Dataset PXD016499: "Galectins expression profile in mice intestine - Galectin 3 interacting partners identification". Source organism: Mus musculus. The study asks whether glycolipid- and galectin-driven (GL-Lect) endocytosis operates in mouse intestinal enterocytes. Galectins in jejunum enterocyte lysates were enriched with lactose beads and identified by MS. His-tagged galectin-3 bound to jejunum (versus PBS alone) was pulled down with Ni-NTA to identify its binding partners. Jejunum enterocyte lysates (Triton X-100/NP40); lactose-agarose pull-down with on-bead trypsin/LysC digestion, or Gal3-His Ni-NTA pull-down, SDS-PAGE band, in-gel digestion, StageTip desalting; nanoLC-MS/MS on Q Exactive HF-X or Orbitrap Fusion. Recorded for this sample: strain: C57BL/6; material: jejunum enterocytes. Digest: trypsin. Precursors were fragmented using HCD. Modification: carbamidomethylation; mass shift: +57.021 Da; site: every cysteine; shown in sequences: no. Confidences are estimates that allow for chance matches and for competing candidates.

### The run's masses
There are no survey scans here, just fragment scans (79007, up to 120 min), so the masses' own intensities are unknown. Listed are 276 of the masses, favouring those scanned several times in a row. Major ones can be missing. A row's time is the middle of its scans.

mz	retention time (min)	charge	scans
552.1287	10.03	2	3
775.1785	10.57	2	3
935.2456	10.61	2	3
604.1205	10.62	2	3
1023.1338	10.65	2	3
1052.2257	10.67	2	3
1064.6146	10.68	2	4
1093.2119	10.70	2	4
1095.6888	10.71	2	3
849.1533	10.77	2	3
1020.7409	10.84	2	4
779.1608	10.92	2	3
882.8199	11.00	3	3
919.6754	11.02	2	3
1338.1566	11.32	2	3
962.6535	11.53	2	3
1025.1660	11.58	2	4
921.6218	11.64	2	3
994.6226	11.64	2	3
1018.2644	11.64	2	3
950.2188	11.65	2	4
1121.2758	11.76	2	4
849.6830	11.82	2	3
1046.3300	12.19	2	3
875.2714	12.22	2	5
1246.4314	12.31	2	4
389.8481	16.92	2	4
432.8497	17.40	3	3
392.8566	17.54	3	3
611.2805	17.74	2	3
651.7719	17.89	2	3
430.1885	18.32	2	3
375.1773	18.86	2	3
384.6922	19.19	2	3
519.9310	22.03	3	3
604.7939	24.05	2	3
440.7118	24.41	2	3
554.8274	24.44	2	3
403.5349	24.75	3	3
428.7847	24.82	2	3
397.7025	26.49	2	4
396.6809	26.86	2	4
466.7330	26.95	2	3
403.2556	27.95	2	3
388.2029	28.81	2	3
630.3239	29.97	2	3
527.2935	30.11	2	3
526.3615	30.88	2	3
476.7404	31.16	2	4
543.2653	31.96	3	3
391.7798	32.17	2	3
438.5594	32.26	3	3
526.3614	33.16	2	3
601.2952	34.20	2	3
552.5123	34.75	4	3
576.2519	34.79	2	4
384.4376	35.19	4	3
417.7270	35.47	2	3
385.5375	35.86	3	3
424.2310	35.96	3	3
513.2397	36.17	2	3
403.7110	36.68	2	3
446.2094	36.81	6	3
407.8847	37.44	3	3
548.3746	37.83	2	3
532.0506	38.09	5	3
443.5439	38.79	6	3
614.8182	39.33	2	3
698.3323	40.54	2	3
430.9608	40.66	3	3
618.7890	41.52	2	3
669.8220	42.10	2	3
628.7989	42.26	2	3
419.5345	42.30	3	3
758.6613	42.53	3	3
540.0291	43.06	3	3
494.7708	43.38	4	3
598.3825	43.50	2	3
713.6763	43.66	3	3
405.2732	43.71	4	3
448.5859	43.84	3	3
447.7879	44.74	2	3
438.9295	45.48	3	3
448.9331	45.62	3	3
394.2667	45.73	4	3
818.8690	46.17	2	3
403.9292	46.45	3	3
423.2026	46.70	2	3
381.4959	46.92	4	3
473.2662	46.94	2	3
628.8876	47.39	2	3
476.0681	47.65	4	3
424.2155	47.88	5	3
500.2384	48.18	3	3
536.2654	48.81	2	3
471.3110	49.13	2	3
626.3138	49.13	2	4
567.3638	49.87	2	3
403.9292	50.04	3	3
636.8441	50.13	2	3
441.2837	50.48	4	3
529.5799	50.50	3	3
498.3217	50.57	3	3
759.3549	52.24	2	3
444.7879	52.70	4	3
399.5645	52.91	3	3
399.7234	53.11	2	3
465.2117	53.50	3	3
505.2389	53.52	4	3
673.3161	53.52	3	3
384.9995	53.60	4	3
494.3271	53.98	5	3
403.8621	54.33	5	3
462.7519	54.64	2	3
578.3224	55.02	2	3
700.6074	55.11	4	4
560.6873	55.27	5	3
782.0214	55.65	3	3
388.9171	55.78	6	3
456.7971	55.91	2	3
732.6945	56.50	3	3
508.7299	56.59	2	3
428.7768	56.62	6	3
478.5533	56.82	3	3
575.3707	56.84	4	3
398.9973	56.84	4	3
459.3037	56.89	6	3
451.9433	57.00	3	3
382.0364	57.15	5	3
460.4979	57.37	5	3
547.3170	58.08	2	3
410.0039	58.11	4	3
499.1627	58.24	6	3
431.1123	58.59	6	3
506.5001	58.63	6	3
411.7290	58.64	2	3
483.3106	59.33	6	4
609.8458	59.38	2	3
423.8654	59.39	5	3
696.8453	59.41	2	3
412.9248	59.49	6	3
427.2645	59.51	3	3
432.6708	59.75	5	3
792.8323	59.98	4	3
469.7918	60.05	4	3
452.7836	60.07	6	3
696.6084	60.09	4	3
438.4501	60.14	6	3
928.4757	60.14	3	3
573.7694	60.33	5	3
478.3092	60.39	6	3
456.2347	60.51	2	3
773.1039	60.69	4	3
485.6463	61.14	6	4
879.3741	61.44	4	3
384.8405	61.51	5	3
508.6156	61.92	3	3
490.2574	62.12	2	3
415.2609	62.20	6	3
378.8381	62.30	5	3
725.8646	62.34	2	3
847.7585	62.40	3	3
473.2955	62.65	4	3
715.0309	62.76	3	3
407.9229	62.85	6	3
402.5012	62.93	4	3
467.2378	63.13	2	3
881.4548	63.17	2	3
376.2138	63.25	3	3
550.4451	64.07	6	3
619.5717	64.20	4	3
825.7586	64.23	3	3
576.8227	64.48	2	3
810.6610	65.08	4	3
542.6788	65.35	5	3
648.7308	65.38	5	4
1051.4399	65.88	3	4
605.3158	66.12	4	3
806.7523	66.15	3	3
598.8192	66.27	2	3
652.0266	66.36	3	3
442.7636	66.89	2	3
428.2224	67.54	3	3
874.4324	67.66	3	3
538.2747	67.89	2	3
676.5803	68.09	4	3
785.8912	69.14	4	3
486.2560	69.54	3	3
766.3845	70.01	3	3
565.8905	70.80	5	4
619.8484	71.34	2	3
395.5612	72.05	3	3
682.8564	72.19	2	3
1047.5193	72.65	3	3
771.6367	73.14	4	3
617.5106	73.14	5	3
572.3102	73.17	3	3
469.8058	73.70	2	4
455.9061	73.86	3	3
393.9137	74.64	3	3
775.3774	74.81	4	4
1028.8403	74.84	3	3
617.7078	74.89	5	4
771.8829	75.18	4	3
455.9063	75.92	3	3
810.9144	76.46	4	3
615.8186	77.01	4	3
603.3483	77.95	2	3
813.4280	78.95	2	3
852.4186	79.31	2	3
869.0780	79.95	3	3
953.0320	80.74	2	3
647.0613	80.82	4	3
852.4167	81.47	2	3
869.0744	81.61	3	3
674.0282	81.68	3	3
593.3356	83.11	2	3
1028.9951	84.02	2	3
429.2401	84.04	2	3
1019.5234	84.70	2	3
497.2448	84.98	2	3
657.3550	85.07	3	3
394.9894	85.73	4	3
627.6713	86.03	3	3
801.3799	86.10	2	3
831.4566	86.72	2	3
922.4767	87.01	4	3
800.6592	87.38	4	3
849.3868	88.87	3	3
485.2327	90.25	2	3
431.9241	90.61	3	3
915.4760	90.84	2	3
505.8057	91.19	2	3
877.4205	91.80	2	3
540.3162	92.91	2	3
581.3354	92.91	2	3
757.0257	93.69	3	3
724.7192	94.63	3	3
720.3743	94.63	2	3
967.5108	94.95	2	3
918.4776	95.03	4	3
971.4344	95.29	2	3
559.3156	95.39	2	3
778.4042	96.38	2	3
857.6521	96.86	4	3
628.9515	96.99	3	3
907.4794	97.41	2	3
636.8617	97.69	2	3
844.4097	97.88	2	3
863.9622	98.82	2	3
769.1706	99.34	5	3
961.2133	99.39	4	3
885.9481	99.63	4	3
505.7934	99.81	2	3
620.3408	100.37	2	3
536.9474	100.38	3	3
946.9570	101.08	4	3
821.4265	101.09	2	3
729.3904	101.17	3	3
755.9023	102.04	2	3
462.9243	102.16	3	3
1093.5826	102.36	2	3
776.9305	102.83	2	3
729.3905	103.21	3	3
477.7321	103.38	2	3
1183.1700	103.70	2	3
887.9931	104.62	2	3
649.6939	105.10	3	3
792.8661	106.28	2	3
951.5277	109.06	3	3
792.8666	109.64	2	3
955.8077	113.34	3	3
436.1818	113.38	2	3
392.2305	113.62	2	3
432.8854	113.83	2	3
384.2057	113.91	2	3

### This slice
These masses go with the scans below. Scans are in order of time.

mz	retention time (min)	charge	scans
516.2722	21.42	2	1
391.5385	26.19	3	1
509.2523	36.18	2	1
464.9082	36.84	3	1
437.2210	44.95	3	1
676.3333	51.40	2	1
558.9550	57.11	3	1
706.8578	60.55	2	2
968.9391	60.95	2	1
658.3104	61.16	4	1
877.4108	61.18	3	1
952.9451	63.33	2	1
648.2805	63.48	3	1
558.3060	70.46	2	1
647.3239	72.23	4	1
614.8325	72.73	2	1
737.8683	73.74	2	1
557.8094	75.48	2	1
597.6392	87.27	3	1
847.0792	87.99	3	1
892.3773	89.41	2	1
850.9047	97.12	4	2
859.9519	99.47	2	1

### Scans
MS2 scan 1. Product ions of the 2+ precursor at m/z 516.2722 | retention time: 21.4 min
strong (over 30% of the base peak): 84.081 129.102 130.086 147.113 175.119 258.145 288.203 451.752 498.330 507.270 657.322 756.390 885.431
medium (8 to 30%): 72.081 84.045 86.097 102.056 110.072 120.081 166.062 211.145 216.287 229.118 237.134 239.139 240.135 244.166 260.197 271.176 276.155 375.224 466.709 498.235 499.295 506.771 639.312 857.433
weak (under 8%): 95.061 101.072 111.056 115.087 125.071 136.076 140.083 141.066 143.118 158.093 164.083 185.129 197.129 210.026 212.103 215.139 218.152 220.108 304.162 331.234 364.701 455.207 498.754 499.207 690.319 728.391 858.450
Candidates:
  ELREEVEK [firm, 98%]
Ion assignments:
* 72.08 = imm V
* 84.05 = imm E-H2O
* 84.08 = imm K-NH3
* 86.10 = imm L/I
* 102.06 = a(1)
* 129.10 = y(1)-H2O
* 130.09 = y(1)-NH3
* 147.11 = y(1)
* 215.14 = a(2)
* 229.12 = int. EV
* 258.15 = y(2)-H2O
* 276.16 = y(2)
* 375.22 = y(3)
* 451.75 = y(7)++
* 507.27 = p-H2O++
* 639.31 = b(5)-H2O
* 657.32 = b(5)
* 728.39 = a(6)
* 756.39 = b(6)
* 857.43 = a(7)
* 885.43 = b(7)

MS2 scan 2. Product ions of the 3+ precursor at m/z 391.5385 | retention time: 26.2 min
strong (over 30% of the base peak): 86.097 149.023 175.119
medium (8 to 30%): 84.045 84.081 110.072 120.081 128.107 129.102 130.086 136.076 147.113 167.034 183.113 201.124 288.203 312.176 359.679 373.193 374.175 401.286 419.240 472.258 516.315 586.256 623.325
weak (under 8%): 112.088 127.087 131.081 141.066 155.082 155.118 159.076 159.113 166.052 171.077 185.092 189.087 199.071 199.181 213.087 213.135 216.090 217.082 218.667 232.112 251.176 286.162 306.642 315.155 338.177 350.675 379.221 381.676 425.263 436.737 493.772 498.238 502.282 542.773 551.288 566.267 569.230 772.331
Candidates:
  ADRENADIIR [firm, 99%]
Ion assignments:
* 84.05 = imm E-H2O
* 86.10 = imm L/I
* 112.09 = imm R-NH3
* 159.08 = a(2)
* 175.12 = y(1)
* 288.20 = y(2)
* 401.29 = y(3)
* 493.77 = y(8)++
* 516.32 = y(4)
* 542.77 = y(9)-NH3++
* 551.29 = y(9)++
* 569.23 = b(5)-NH3
* 586.26 = b(5)

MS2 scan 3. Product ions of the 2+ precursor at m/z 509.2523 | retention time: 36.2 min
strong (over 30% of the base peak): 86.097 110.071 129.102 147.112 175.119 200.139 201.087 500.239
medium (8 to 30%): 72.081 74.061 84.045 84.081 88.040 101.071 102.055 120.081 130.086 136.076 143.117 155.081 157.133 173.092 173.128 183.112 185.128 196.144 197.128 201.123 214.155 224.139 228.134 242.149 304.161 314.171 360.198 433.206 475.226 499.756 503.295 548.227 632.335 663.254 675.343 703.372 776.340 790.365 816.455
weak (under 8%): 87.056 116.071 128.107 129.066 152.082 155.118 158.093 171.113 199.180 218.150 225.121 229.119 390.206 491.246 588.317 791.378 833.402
Candidates:
  NLDSLDQGR [firm, 99%]
Ion assignments:
* 84.05 = imm Q-NH3
* 86.10 = imm L/I
* 87.06 = a(1)
* 88.04 = imm D
* 101.07 = imm Q
* 158.09 = y(1)-NH3
* 175.12 = y(1)
* 200.14 = a(2)
* 228.13 = b(2)
* 360.20 = y(3)
* 475.23 = y(4)
* 500.24 = p-H2O++
* 588.32 = y(5)
* 675.34 = y(6)
* 790.37 = y(7)

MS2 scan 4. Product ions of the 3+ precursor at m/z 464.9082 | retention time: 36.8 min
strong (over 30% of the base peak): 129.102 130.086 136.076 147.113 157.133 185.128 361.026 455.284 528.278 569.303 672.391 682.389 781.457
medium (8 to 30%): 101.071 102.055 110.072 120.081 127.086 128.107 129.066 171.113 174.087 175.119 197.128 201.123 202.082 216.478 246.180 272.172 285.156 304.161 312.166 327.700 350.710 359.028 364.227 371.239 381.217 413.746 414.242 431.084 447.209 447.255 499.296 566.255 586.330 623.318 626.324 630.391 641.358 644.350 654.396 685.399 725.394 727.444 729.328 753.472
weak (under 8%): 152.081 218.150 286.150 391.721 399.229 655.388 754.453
Candidates:
  ERIEIEQNYAK [firm, 99%]
Ion assignments:
* 101.07 = imm Q
* 102.06 = a(1)
* 129.10 = y(1)-H2O
* 130.09 = y(1)-NH3
* 136.08 = imm Y
* 147.11 = y(1)
* 201.12 = y(2)-NH3
* 218.15 = y(2)
* 286.15 = b(2)
* 312.17 = y(5)++
* 371.24 = a(3)
* 381.22 = y(3)
* 399.23 = b(3)
* 528.28 = b(4)
* 623.32 = y(5)
* 641.36 = b(5)

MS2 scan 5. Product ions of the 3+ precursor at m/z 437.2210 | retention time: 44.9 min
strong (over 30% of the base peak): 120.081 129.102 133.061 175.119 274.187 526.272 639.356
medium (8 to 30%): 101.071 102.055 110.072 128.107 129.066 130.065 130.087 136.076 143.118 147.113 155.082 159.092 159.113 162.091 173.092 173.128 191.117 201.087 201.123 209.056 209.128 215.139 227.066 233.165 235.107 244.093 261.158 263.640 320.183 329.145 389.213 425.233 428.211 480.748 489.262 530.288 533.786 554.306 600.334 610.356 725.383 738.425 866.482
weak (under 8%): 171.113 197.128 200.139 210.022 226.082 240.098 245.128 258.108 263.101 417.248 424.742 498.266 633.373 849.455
Candidates:
  DQAEQVLHDVR [firm, 99%]
Ion assignments:
* 101.07 = imm Q
* 102.06 = imm E
* 110.07 = imm H
* 175.12 = y(1)
* 226.08 = b(2)-H2O
* 227.07 = b(2)-NH3
* 244.09 = b(2)
* 263.64 = y(4)++
* 274.19 = y(2)
* 320.18 = y(5)++
* 329.15 = int. QAE
* 389.21 = y(3)
* 424.74 = y(7)-H2O++
* 425.23 = y(7)-NH3++
* 428.21 = int. AEQV
* 489.26 = y(8)-H2O++
* 498.27 = y(8)++
* 526.27 = y(4)
* 533.79 = y(9)++
* 639.36 = y(5)
* 738.43 = y(6)
* 849.46 = y(7)-NH3
* 866.48 = y(7)

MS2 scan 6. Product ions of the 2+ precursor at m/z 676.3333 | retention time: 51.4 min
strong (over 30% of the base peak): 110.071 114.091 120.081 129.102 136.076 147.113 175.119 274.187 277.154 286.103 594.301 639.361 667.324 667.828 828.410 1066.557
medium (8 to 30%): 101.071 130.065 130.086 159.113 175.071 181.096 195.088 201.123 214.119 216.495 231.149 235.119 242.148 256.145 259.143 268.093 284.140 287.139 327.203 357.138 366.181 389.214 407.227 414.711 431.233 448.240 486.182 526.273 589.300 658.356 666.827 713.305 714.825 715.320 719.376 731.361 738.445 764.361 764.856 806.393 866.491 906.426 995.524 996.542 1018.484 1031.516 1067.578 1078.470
Compared with scan 5, the neutral mass is about 42.01 Da heavier. The peaks in common include that scan's y(1), y(2), y(3), y(4), y(5) and y(7). Shifted by that mass: scan 5's b(2) to 286.10.
Candidates:
  [Acetyl]-DQAEQVLHDVR [fair, 75%]
Ion assignments:
* 101.07 = imm Q
* 110.07 = imm H
* 175.12 = y(1)
* 268.09 = b(2)-H2O
* 274.19 = y(2)
* 286.10 = b(2)
* 357.14 = b(3)
* 389.21 = y(3)
* 486.18 = b(4)
* 526.27 = y(4)
* 589.30 = y(10)-NH3++
* 639.36 = y(5)
* 667.32 = p-H2O++
* 667.83 = p-H2O++ isotope
* 713.31 = b(6)
* 866.49 = y(7)
* 995.52 = y(8)
* 1066.56 = y(9)
* 1078.47 = b(9)

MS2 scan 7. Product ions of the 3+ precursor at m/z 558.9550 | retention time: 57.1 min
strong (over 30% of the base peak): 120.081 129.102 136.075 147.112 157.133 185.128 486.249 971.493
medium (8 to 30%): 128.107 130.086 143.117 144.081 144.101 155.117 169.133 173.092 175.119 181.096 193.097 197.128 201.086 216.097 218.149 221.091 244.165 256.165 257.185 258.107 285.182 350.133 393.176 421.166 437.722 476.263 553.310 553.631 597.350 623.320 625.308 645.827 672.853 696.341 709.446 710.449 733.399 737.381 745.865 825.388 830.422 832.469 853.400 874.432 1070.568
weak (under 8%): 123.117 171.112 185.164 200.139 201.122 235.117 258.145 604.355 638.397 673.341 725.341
Candidates:
  ALAEGYVPHNYLAEK [firm, 99%]
Ion assignments:
* 129.10 = y(1)-H2O
* 130.09 = y(1)-NH3
* 136.08 = imm Y
* 147.11 = y(1)
* 157.13 = a(2)
* 169.13 = int. VP-CO
* 173.09 = int. AE-CO
* 185.13 = b(2)
* 193.10 = int. GY-CO
* 197.13 = int. VP
* 201.09 = int. AE
* 221.09 = int. GY
* 235.12 = int. PH
* 256.17 = b(3)
* 258.11 = int. AEG
* 258.15 = y(2)-H2O
* 350.13 = int. EGY
* 437.72 = y(7)++
* 486.25 = y(8)++
* 625.31 = int. PHNYL
* 645.83 = y(11)++
* 696.34 = int. PHNYLA
* 737.38 = y(6)
* 745.87 = y(13)++
* 874.43 = y(7)
* 971.49 = y(8)
* 1070.57 = y(9)

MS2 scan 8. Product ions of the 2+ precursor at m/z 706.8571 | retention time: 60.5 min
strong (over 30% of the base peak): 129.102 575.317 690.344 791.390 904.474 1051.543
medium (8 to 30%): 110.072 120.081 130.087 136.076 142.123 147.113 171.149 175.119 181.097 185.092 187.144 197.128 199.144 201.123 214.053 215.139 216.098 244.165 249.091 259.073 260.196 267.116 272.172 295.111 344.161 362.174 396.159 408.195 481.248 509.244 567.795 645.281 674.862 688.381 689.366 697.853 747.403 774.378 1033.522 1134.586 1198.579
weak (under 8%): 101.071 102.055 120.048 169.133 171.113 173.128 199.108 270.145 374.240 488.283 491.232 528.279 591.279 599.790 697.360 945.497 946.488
Candidates:
  LTM[Oxidation]FLTDSNNIK [firm, 99%]
Ion assignments:
* 120.08 = imm F
* 129.10 = y(1)-H2O
* 130.09 = y(1)-NH3
* 147.11 = y(1)
* 187.14 = a(2)
* 197.13 = b(2)-H2O
* 215.14 = b(2)
* 249.09 = int. TM[Oxidation]
* 260.20 = y(2)
* 267.12 = int. M[Oxidation]F-CO
* 295.11 = int. M[Oxidation]F
* 344.16 = b(3)-H2O
* 362.17 = b(3)
* 374.24 = y(3)
* 396.16 = int. TM[Oxidation]F
* 408.20 = int. M[Oxidation]FL
* 481.25 = a(4)
* 488.28 = y(4)
* 491.23 = b(4)-H2O
* 509.24 = b(4)
* 567.80 = y(10)-CH4SO++
* 575.32 = y(5)
* 591.28 = y(10)-NH3++
* 599.79 = y(10)++
* 674.86 = p-CH4SO++
* 690.34 = y(6)
* 697.85 = p-H2O++
* 791.39 = y(7)
* 904.47 = y(8)
* 1033.52 = y(9)-H2O
* 1051.54 = y(9)
* 1134.59 = y(10)-CH4SO
* 1198.58 = y(10)

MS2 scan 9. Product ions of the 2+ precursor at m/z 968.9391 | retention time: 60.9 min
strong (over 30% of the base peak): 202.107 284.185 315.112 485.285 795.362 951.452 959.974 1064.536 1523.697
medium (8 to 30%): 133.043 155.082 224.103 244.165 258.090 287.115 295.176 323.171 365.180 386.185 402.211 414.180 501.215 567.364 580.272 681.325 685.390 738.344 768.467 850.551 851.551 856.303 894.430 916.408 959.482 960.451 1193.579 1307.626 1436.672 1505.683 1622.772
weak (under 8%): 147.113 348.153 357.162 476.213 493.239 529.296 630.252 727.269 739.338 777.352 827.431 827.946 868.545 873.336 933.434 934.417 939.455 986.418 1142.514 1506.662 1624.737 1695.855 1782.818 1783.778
Candidates:
  GPCVSENELGVGGTSQW[Dioxidation]K [good, 90%]
Ion assignments:
* 133.04 = imm C(cam)
* 147.11 = y(1)
* 155.08 = b(2)
* 258.09 = int. PC
* 287.12 = a(3)
* 315.11 = b(3)
* 348.15 = y(2)-NH3
* 365.18 = y(2)
* 386.19 = a(4)
* 414.18 = b(4)
* 476.21 = y(3)-NH3
* 493.24 = y(3)
* 501.22 = b(5)
* 580.27 = y(4)
* 630.25 = b(6)
* 681.33 = y(5)
* 727.27 = b(7)-NH3
* 738.34 = y(6)
* 777.35 = y(7)-H2O
* 795.36 = y(7)
* 856.30 = b(8)-NH3
* 873.34 = b(8)
* 894.43 = y(8)
* 933.43 = y(9)-H2O
* 934.42 = y(9)-NH3
* 951.45 = y(9)
* 986.42 = b(9)
* 1064.54 = y(10)
* 1142.51 = b(11)
* 1193.58 = y(11)
* 1307.63 = y(12)
* 1436.67 = y(13)
* 1505.68 = y(14)-H2O
* 1506.66 = y(14)-NH3
* 1523.70 = y(14)
* 1622.77 = y(15)
* 1782.82 = y(16)

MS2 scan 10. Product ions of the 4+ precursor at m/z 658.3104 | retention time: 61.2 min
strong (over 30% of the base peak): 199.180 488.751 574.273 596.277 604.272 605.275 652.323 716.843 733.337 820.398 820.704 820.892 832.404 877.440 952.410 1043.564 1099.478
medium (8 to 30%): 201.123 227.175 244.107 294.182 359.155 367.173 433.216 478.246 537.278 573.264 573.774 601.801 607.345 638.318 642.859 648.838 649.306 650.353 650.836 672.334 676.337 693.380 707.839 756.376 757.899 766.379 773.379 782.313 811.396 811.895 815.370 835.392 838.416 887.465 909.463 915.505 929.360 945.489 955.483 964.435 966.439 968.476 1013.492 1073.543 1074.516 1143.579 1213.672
Candidates:
  GIDSEGHAANFVETEQIVHYSGNR [firm, 99%]
Ion assignments:
* 359.16 = int. TEQ
* 367.17 = y(6)++
* 433.22 = y(4)
* 537.28 = y(9)++
* 596.28 = y(5)
* 601.80 = y(10)++
* 652.32 = y(11)++
* 707.84 = y(12)-H2O++
* 716.84 = y(12)++
* 733.34 = y(6)
* 766.38 = y(13)++
* 820.70 = y(22)+++
* 832.40 = y(7)
* 945.49 = y(8)
* 952.41 = b(10)
* 1073.54 = y(9)
* 1099.48 = b(11)

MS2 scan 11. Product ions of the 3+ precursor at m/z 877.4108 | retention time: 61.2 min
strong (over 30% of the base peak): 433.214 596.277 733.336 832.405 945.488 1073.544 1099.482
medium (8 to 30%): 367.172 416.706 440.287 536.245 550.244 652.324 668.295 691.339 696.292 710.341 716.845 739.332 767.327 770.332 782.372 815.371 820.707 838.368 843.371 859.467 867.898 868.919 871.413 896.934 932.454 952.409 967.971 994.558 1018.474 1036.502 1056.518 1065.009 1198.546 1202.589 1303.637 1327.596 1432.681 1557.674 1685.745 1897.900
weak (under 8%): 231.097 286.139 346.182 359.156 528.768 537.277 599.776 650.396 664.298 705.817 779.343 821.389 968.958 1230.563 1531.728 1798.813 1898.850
Same neutral mass as scan 10, at another charge and at about the same time. Shared peaks include scan 10's y(6)++, y(7), y(8), y(9), y(9)++, y(11)++, y(12)++ and y(22)+++.
Candidates:
  GIDSEGHAANFVETEQIVHYSGNR [firm, 99%]
Ion assignments:
* 231.10 = int. ET
* 286.14 = b(3)
* 346.18 = y(3)
* 359.16 = int. TEQ
* 367.17 = y(6)++
* 416.71 = y(7)++
* 433.21 = y(4)
* 528.77 = y(9)-NH3++
* 537.28 = y(9)++
* 550.24 = b(11)++
* 596.28 = y(5)
* 599.78 = b(12)++
* 652.32 = y(11)++
* 664.30 = b(13)++
* 668.30 = a(7)
* 696.29 = b(7)
* 705.82 = b(14)-H2O++
* 716.85 = y(12)++
* 733.34 = y(6)
* 739.33 = a(8)
* 767.33 = b(8)
* 770.33 = b(15)-H2O++
* 779.34 = b(15)++
* 782.37 = y(21)+++
* 815.37 = y(7)-NH3
* 820.71 = y(22)+++
* 832.41 = y(7)
* 838.37 = b(9)
* 843.37 = b(16)++
* 871.41 = p-H2O+++
* 896.93 = y(15)++
* 932.45 = y(16)++
* 945.49 = y(8)
* 952.41 = b(10)
* 967.97 = y(17)++
* 1036.50 = y(18)++
* 1056.52 = y(9)-NH3
* 1065.01 = y(19)++
* 1073.54 = y(9)
* 1099.48 = b(11)
* 1198.55 = b(12)
* 1202.59 = y(10)
* 1230.56 = y(22)++
* 1303.64 = y(11)
* 1327.60 = b(13)
* 1432.68 = y(12)
* 1557.67 = b(15)
* 1685.75 = b(16)
* 1798.81 = b(17)
* 1897.90 = b(18)

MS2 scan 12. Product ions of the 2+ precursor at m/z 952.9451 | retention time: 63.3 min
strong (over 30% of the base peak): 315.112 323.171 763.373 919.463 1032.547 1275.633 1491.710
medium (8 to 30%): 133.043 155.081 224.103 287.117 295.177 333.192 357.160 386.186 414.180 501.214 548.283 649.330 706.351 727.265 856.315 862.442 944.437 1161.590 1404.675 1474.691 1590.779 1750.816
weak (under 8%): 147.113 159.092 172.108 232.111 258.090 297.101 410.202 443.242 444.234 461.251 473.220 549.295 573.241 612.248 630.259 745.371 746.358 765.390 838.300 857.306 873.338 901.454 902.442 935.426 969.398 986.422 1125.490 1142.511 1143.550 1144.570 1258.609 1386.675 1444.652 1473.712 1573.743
Against scan 9, this peptide measures about 31.99 Da lighter. Recurring here: that scan's b(3), b(4), b(5), b(6), b(8), b(9), b(11) and y(1). Moved by the same mass: that scan's y(2) to 333.19, y(3) to 461.25, y(4) to 548.28, y(5) to 649.33, y(6) to 706.35.
Candidates:
  GPCVSENELGVGGTSQWK [firm, 99%]
Ion assignments:
* 133.04 = imm C(cam)
* 147.11 = y(1)
* 155.08 = b(2)
* 159.09 = imm W
* 258.09 = int. PC
* 287.12 = a(3)
* 297.10 = b(3)-H2O
* 315.11 = b(3)
* 333.19 = y(2)
* 357.16 = int. PCV
* 386.19 = a(4)
* 414.18 = b(4)
* 443.24 = y(3)-H2O
* 461.25 = y(3)
* 473.22 = a(5)
* 501.21 = b(5)
* 548.28 = y(4)
* 612.25 = b(6)-H2O
* 630.26 = b(6)
* 649.33 = y(5)
* 706.35 = y(6)
* 727.27 = b(7)-NH3
* 746.36 = y(14)++
* 763.37 = y(7)
* 856.32 = b(8)-NH3
* 862.44 = y(8)
* 873.34 = b(8)
* 901.45 = y(9)-H2O
* 902.44 = y(9)-NH3
* 919.46 = y(9)
* 944.44 = p-NH3++
* 969.40 = b(9)-NH3
* 986.42 = b(9)
* 1032.55 = y(10)
* 1125.49 = b(11)-NH3
* 1142.51 = b(11)
* 1144.57 = y(11)-NH3
* 1161.59 = y(11)
* 1258.61 = y(12)-NH3
* 1275.63 = y(12)
* 1386.68 = y(13)-H2O
* 1404.68 = y(13)
* 1474.69 = y(14)-NH3
* 1491.71 = y(14)
* 1573.74 = y(15)-NH3
* 1590.78 = y(15)
* 1750.82 = y(16)

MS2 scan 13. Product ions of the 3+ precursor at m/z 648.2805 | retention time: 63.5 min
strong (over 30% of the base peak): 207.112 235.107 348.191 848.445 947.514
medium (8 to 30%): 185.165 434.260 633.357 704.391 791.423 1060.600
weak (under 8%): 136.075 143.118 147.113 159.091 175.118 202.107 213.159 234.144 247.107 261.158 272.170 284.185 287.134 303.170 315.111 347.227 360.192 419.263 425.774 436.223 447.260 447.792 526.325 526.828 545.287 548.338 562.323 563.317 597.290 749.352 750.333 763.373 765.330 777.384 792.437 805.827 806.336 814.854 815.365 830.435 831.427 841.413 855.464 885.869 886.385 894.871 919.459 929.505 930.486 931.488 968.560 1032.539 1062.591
Candidates:
  GPCVSENELGVGGTSQWK + a calcium ion in place of two protons (+37.947 Da) (site open) [tentative, 40%]
Ion assignments:
* 147.11 = y(1)
* 159.09 = imm W
* 315.11 = b(3)
* 763.37 = y(7)
* 765.33 = y(14)++
* 806.34 = y(15)-NH3++
* 814.85 = y(15)++
* 885.87 = y(16)-H2O++
* 894.87 = y(16)++
* 919.46 = y(9)
* 1032.54 = y(10)

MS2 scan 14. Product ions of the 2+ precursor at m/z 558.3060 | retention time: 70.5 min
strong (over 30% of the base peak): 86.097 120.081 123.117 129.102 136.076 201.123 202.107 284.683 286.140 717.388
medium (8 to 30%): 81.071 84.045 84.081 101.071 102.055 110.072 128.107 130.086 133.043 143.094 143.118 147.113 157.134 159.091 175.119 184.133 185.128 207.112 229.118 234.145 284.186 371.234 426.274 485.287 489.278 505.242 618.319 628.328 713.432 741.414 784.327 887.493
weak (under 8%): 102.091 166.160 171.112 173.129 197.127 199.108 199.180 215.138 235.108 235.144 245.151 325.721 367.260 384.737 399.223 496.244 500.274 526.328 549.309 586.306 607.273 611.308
Candidates:
  DLGLVENSIR [firm, 99%]
Ion assignments:
* 84.05 = imm E-H2O
* 86.10 = imm L/I
* 102.06 = imm E
* 175.12 = y(1)
* 201.12 = a(2)
* 229.12 = b(2)
* 286.14 = b(3)
* 399.22 = b(4)
* 489.28 = y(4)
* 618.32 = y(5)
* 717.39 = y(6)
* 887.49 = y(8)

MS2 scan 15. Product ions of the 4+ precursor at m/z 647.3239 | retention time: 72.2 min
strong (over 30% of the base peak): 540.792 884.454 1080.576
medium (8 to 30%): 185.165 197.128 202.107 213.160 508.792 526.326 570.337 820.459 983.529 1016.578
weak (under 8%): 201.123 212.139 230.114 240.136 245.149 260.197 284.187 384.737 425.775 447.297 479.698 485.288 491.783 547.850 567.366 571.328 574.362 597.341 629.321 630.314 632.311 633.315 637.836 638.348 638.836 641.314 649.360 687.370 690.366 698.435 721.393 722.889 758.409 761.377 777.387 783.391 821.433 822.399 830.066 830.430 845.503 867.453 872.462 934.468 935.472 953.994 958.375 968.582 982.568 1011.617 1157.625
Candidates:
  [Delta:H(2)C(2)]-VNESSHYDLAFTDVHFKPGQIR [speculative, 35%]
Ion assignments:
* 212.14 = a(2)
* 240.14 = b(2)
* 479.70 = b(8)++
* 491.78 = y(8)++
* 570.34 = y(5)
* 649.36 = y(11)++
* 698.44 = y(6)
* 722.89 = y(12)++
* 758.41 = y(13)++
* 845.50 = y(7)
* 872.46 = y(15)++
* 953.99 = y(16)++
* 982.57 = y(8)

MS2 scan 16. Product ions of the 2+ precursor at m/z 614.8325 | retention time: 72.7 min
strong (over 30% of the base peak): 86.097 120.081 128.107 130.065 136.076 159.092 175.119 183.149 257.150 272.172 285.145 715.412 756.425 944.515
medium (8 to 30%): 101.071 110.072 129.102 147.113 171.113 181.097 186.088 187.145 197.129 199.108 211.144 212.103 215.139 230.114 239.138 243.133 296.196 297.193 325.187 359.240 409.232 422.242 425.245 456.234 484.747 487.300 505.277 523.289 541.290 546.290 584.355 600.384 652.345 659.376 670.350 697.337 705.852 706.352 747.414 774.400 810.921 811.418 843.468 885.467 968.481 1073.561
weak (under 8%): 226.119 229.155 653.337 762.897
Candidates:
  [Acetyl]-IETQDIQALR [fair, 80%]
Ion assignments:
* 86.10 = imm L/I
* 101.07 = imm Q
* 128.11 = a(1)
* 175.12 = y(1)
* 257.15 = a(2)
* 285.15 = b(2)
* 359.24 = y(3)
* 422.24 = y(7)++
* 487.30 = y(4)
* 600.38 = y(5)
* 715.41 = y(6)
* 843.47 = y(7)
* 944.52 = y(8)
* 1073.56 = y(9)

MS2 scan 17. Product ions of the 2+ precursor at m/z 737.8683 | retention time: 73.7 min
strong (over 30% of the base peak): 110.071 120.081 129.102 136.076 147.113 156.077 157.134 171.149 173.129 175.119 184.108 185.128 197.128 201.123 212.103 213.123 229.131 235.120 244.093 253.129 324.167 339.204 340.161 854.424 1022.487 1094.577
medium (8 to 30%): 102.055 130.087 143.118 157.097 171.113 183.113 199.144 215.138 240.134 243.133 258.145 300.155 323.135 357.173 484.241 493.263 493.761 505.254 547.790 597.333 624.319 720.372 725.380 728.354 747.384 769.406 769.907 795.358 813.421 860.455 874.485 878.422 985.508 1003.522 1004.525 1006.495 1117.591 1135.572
Candidates:
  [Delta:H(2)C(2)]-NAQLNIEQDVAPH [good, 85%]
Ion assignments:
* 102.06 = imm E
* 110.07 = imm H
* 156.08 = y(1)
* 184.11 = a(2)
* 212.10 = b(2)
* 235.12 = y(2)-H2O
* 253.13 = y(2)
* 323.14 = b(3)-NH3
* 324.17 = y(3)
* 340.16 = b(3)
* 795.36 = y(7)
* 1022.49 = y(9)
* 1135.57 = y(10)

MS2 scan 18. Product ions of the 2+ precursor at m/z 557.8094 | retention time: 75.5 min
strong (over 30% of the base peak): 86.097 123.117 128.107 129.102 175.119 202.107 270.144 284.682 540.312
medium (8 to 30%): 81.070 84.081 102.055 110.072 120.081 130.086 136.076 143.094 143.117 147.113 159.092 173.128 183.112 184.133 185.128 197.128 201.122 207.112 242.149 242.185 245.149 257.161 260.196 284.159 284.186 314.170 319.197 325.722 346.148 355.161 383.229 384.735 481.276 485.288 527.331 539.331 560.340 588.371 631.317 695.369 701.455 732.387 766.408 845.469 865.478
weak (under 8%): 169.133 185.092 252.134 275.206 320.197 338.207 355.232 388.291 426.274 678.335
Candidates:
  [Acetyl]-LNIGDLQATK [good, 85%]
Ion assignments:
* 84.08 = imm K-NH3
* 86.10 = imm L/I
* 128.11 = a(1)
* 129.10 = y(1)-H2O
* 130.09 = y(1)-NH3
* 147.11 = y(1)
* 242.15 = a(2)
* 252.13 = b(2)-H2O
* 270.14 = b(2)
* 319.20 = y(3)
* 355.23 = a(3)
* 383.23 = b(3)
* 560.34 = y(5)
* 732.39 = y(7)
* 845.47 = y(8)

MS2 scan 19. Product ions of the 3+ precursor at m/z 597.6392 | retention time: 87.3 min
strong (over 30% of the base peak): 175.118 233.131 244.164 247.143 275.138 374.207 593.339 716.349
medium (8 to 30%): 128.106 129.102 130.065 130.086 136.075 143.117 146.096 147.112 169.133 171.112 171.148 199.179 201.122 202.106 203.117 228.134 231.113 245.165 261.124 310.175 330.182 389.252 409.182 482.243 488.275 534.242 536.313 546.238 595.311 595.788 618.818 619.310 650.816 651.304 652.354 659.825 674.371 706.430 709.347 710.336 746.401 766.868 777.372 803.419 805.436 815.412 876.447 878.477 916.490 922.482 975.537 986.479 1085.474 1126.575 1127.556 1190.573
Candidates:
  GIHFTVEEGDLGFTLR [good, 90%]
Ion assignments:
* 143.12 = a(2)
* 171.11 = b(2)
* 175.12 = y(1)
* 389.25 = y(3)
* 534.24 = b(10)-H2O++
* 536.31 = y(4)
* 593.34 = y(5)
* 659.83 = y(12)-H2O++
* 706.43 = y(6)
* 878.48 = y(8)
* 1085.47 = b(10)

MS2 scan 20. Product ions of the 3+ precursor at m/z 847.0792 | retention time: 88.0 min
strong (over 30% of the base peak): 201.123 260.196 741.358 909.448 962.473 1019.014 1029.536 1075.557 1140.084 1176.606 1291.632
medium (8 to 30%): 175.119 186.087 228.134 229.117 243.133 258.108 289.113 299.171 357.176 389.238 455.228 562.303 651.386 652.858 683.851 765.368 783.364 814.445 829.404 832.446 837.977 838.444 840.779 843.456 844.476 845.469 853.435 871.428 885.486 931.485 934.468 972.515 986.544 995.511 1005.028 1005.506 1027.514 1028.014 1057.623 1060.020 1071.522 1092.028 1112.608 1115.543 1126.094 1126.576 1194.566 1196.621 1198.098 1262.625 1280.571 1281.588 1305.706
Candidates:
  DIQEGADM[Dioxidation]LMVKPGLPYLDM[Oxidation]VR [speculative, 20%]
  DIQEGADMLM[Dioxidation]VKPGLPYLDM[Oxidation]VR [speculative, 20%]
Same sequence; the site is what is uncertain.
Ion assignments (first sequence):
* 175.12 = y(1)
* 201.12 = a(2)
* 229.12 = b(2)
* 258.11 = int. EGA
* 357.18 = b(3)
* 455.23 = y(7)++
* 652.86 = y(11)++
* 909.45 = y(7)
* 995.51 = y(18)-CH4SO++
* 1005.51 = y(8)-NH3
* 1027.51 = y(18)++
* 1028.01 = y(18)++ isotope
* 1092.03 = y(19)++
* 1112.61 = y(10)-CH4SO
* 1176.61 = y(10)

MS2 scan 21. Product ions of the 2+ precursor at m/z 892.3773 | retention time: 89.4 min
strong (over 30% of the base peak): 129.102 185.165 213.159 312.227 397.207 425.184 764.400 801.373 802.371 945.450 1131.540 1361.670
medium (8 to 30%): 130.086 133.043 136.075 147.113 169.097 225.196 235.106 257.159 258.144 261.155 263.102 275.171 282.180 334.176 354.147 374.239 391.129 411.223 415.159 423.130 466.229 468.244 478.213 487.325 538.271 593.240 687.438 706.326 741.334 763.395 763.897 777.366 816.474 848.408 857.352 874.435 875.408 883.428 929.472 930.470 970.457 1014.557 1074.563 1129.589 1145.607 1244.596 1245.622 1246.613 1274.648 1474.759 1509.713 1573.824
Candidates:
  DFCTEWPAALDSDEK [firm, 99%]
Ion assignments:
* 129.10 = y(1)-H2O
* 130.09 = y(1)-NH3
* 133.04 = imm C(cam)
* 147.11 = y(1)
* 235.11 = a(2)
* 258.14 = y(2)-H2O
* 263.10 = b(2)
* 391.13 = int. CTE
* 423.13 = b(3)
* 468.24 = int. PAALD
* 478.21 = y(4)
* 593.24 = y(5)
* 706.33 = y(6)
* 777.37 = y(7)
* 848.41 = y(8)
* 945.45 = y(9)
* 1131.54 = y(10)

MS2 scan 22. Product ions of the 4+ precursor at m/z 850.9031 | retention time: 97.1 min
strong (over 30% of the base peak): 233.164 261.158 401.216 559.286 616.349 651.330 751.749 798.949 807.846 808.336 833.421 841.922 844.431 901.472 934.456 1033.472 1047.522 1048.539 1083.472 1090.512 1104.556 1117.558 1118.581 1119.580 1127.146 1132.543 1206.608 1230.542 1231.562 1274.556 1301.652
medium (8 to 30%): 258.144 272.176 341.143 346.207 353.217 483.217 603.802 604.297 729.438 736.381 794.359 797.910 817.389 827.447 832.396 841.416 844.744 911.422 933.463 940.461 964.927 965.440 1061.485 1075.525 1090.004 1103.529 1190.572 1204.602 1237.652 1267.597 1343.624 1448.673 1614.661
Candidates:
  FILDGWHEM[Oxidation]EPENPLFQPSPSM[Oxidation]NNLVAQK [speculative, 30%]
  FILDGW[Oxidation]HEMEPENPLFQPSPSM[Oxidation]NNLVAQK [speculative, 5%]
Same sequence; the site is what is uncertain.
Ion assignments (first sequence):
* 233.16 = a(2)
* 258.14 = y(2)-NH3
* 261.16 = b(2)
* 341.14 = int. PEN
* 346.21 = y(3)
* 559.29 = y(10)++
* 651.33 = y(12)++
* 807.85 = b(13)++
* 1090.00 = b(18)-H2O++
* 1090.51 = b(18)-NH3++
* 1117.56 = y(10)
* 1204.60 = y(11)
* 1237.65 = y(12)-CH4SO
* 1274.56 = b(10)
* 1301.65 = y(12)
* 1614.66 = b(13)

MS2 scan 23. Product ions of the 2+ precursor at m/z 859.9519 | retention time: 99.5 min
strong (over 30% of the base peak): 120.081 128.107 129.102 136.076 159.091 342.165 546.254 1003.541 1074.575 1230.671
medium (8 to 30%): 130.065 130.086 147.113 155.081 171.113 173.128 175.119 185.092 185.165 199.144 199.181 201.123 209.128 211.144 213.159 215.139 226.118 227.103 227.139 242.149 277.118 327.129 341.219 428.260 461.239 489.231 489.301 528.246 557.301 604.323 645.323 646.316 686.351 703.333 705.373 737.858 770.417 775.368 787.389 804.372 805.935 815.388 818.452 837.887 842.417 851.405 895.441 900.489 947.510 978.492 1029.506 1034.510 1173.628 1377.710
Candidates:
  [Acetyl]-LADFGVAGQLTDTQIK [good, 85%]
Ion assignments:
* 120.08 = imm F
* 128.11 = a(1)
* 129.10 = y(1)-H2O
* 130.09 = y(1)-NH3
* 147.11 = y(1)
* 171.11 = int. VA
* 199.14 = a(2)
* 209.13 = b(2)-H2O
* 215.14 = int. LT
* 227.14 = b(2)
* 242.15 = int. QL
* 342.17 = b(3)
* 461.24 = a(4)
* 489.23 = b(4)
* 489.30 = y(4)
* 528.25 = b(5)-H2O
* 546.25 = b(5)
* 604.32 = y(5)
* 645.32 = b(6)
* 705.37 = y(6)
* 818.45 = y(7)
* 1003.54 = y(9)
* 1074.58 = y(10)
* 1173.63 = y(11)
* 1230.67 = y(12)
* 1377.71 = y(13)

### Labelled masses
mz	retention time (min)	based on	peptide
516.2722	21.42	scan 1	ELREEVEK
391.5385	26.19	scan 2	ADRENADIIR
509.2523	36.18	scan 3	NLDSLDQGR
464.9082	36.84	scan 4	ERIEIEQNYAK
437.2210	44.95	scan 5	DQAEQVLHDVR
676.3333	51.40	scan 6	[Acetyl]-DQAEQVLHDVR (uncertain)
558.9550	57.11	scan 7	ALAEGYVPHNYLAEK
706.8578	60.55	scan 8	LTM[Oxidation]FLTDSNNIK
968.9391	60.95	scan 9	GPCVSENELGVGGTSQW[Dioxidation]K
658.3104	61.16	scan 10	GIDSEGHAANFVETEQIVHYSGNR
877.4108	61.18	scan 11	GIDSEGHAANFVETEQIVHYSGNR
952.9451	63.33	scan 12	GPCVSENELGVGGTSQWK
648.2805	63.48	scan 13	GPCVSENELGVGGTSQWK plus a calcium ion in place of two protons (+37.947 Da), site not determined (only a guess)
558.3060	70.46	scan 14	DLGLVENSIR
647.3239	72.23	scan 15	[Delta:H(2)C(2)]-VNESSHYDLAFTDVHFKPGQIR (only a guess)
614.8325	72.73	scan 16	[Acetyl]-IETQDIQALR (uncertain)
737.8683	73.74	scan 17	[Delta:H(2)C(2)]-NAQLNIEQDVAPH
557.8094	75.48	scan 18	[Acetyl]-LNIGDLQATK
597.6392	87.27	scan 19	GIHFTVEEGDLGFTLR
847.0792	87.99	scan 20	DIQEGADM[Dioxidation]LMVKPGLPYLDM[Oxidation]VR (only a guess)
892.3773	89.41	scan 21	DFCTEWPAALDSDEK
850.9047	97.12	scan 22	FILDGWHEM[Oxidation]EPENPLFQPSPSM[Oxidation]NNLVAQK (only a guess)
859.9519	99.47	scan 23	[Acetyl]-LADFGVAGQLTDTQIK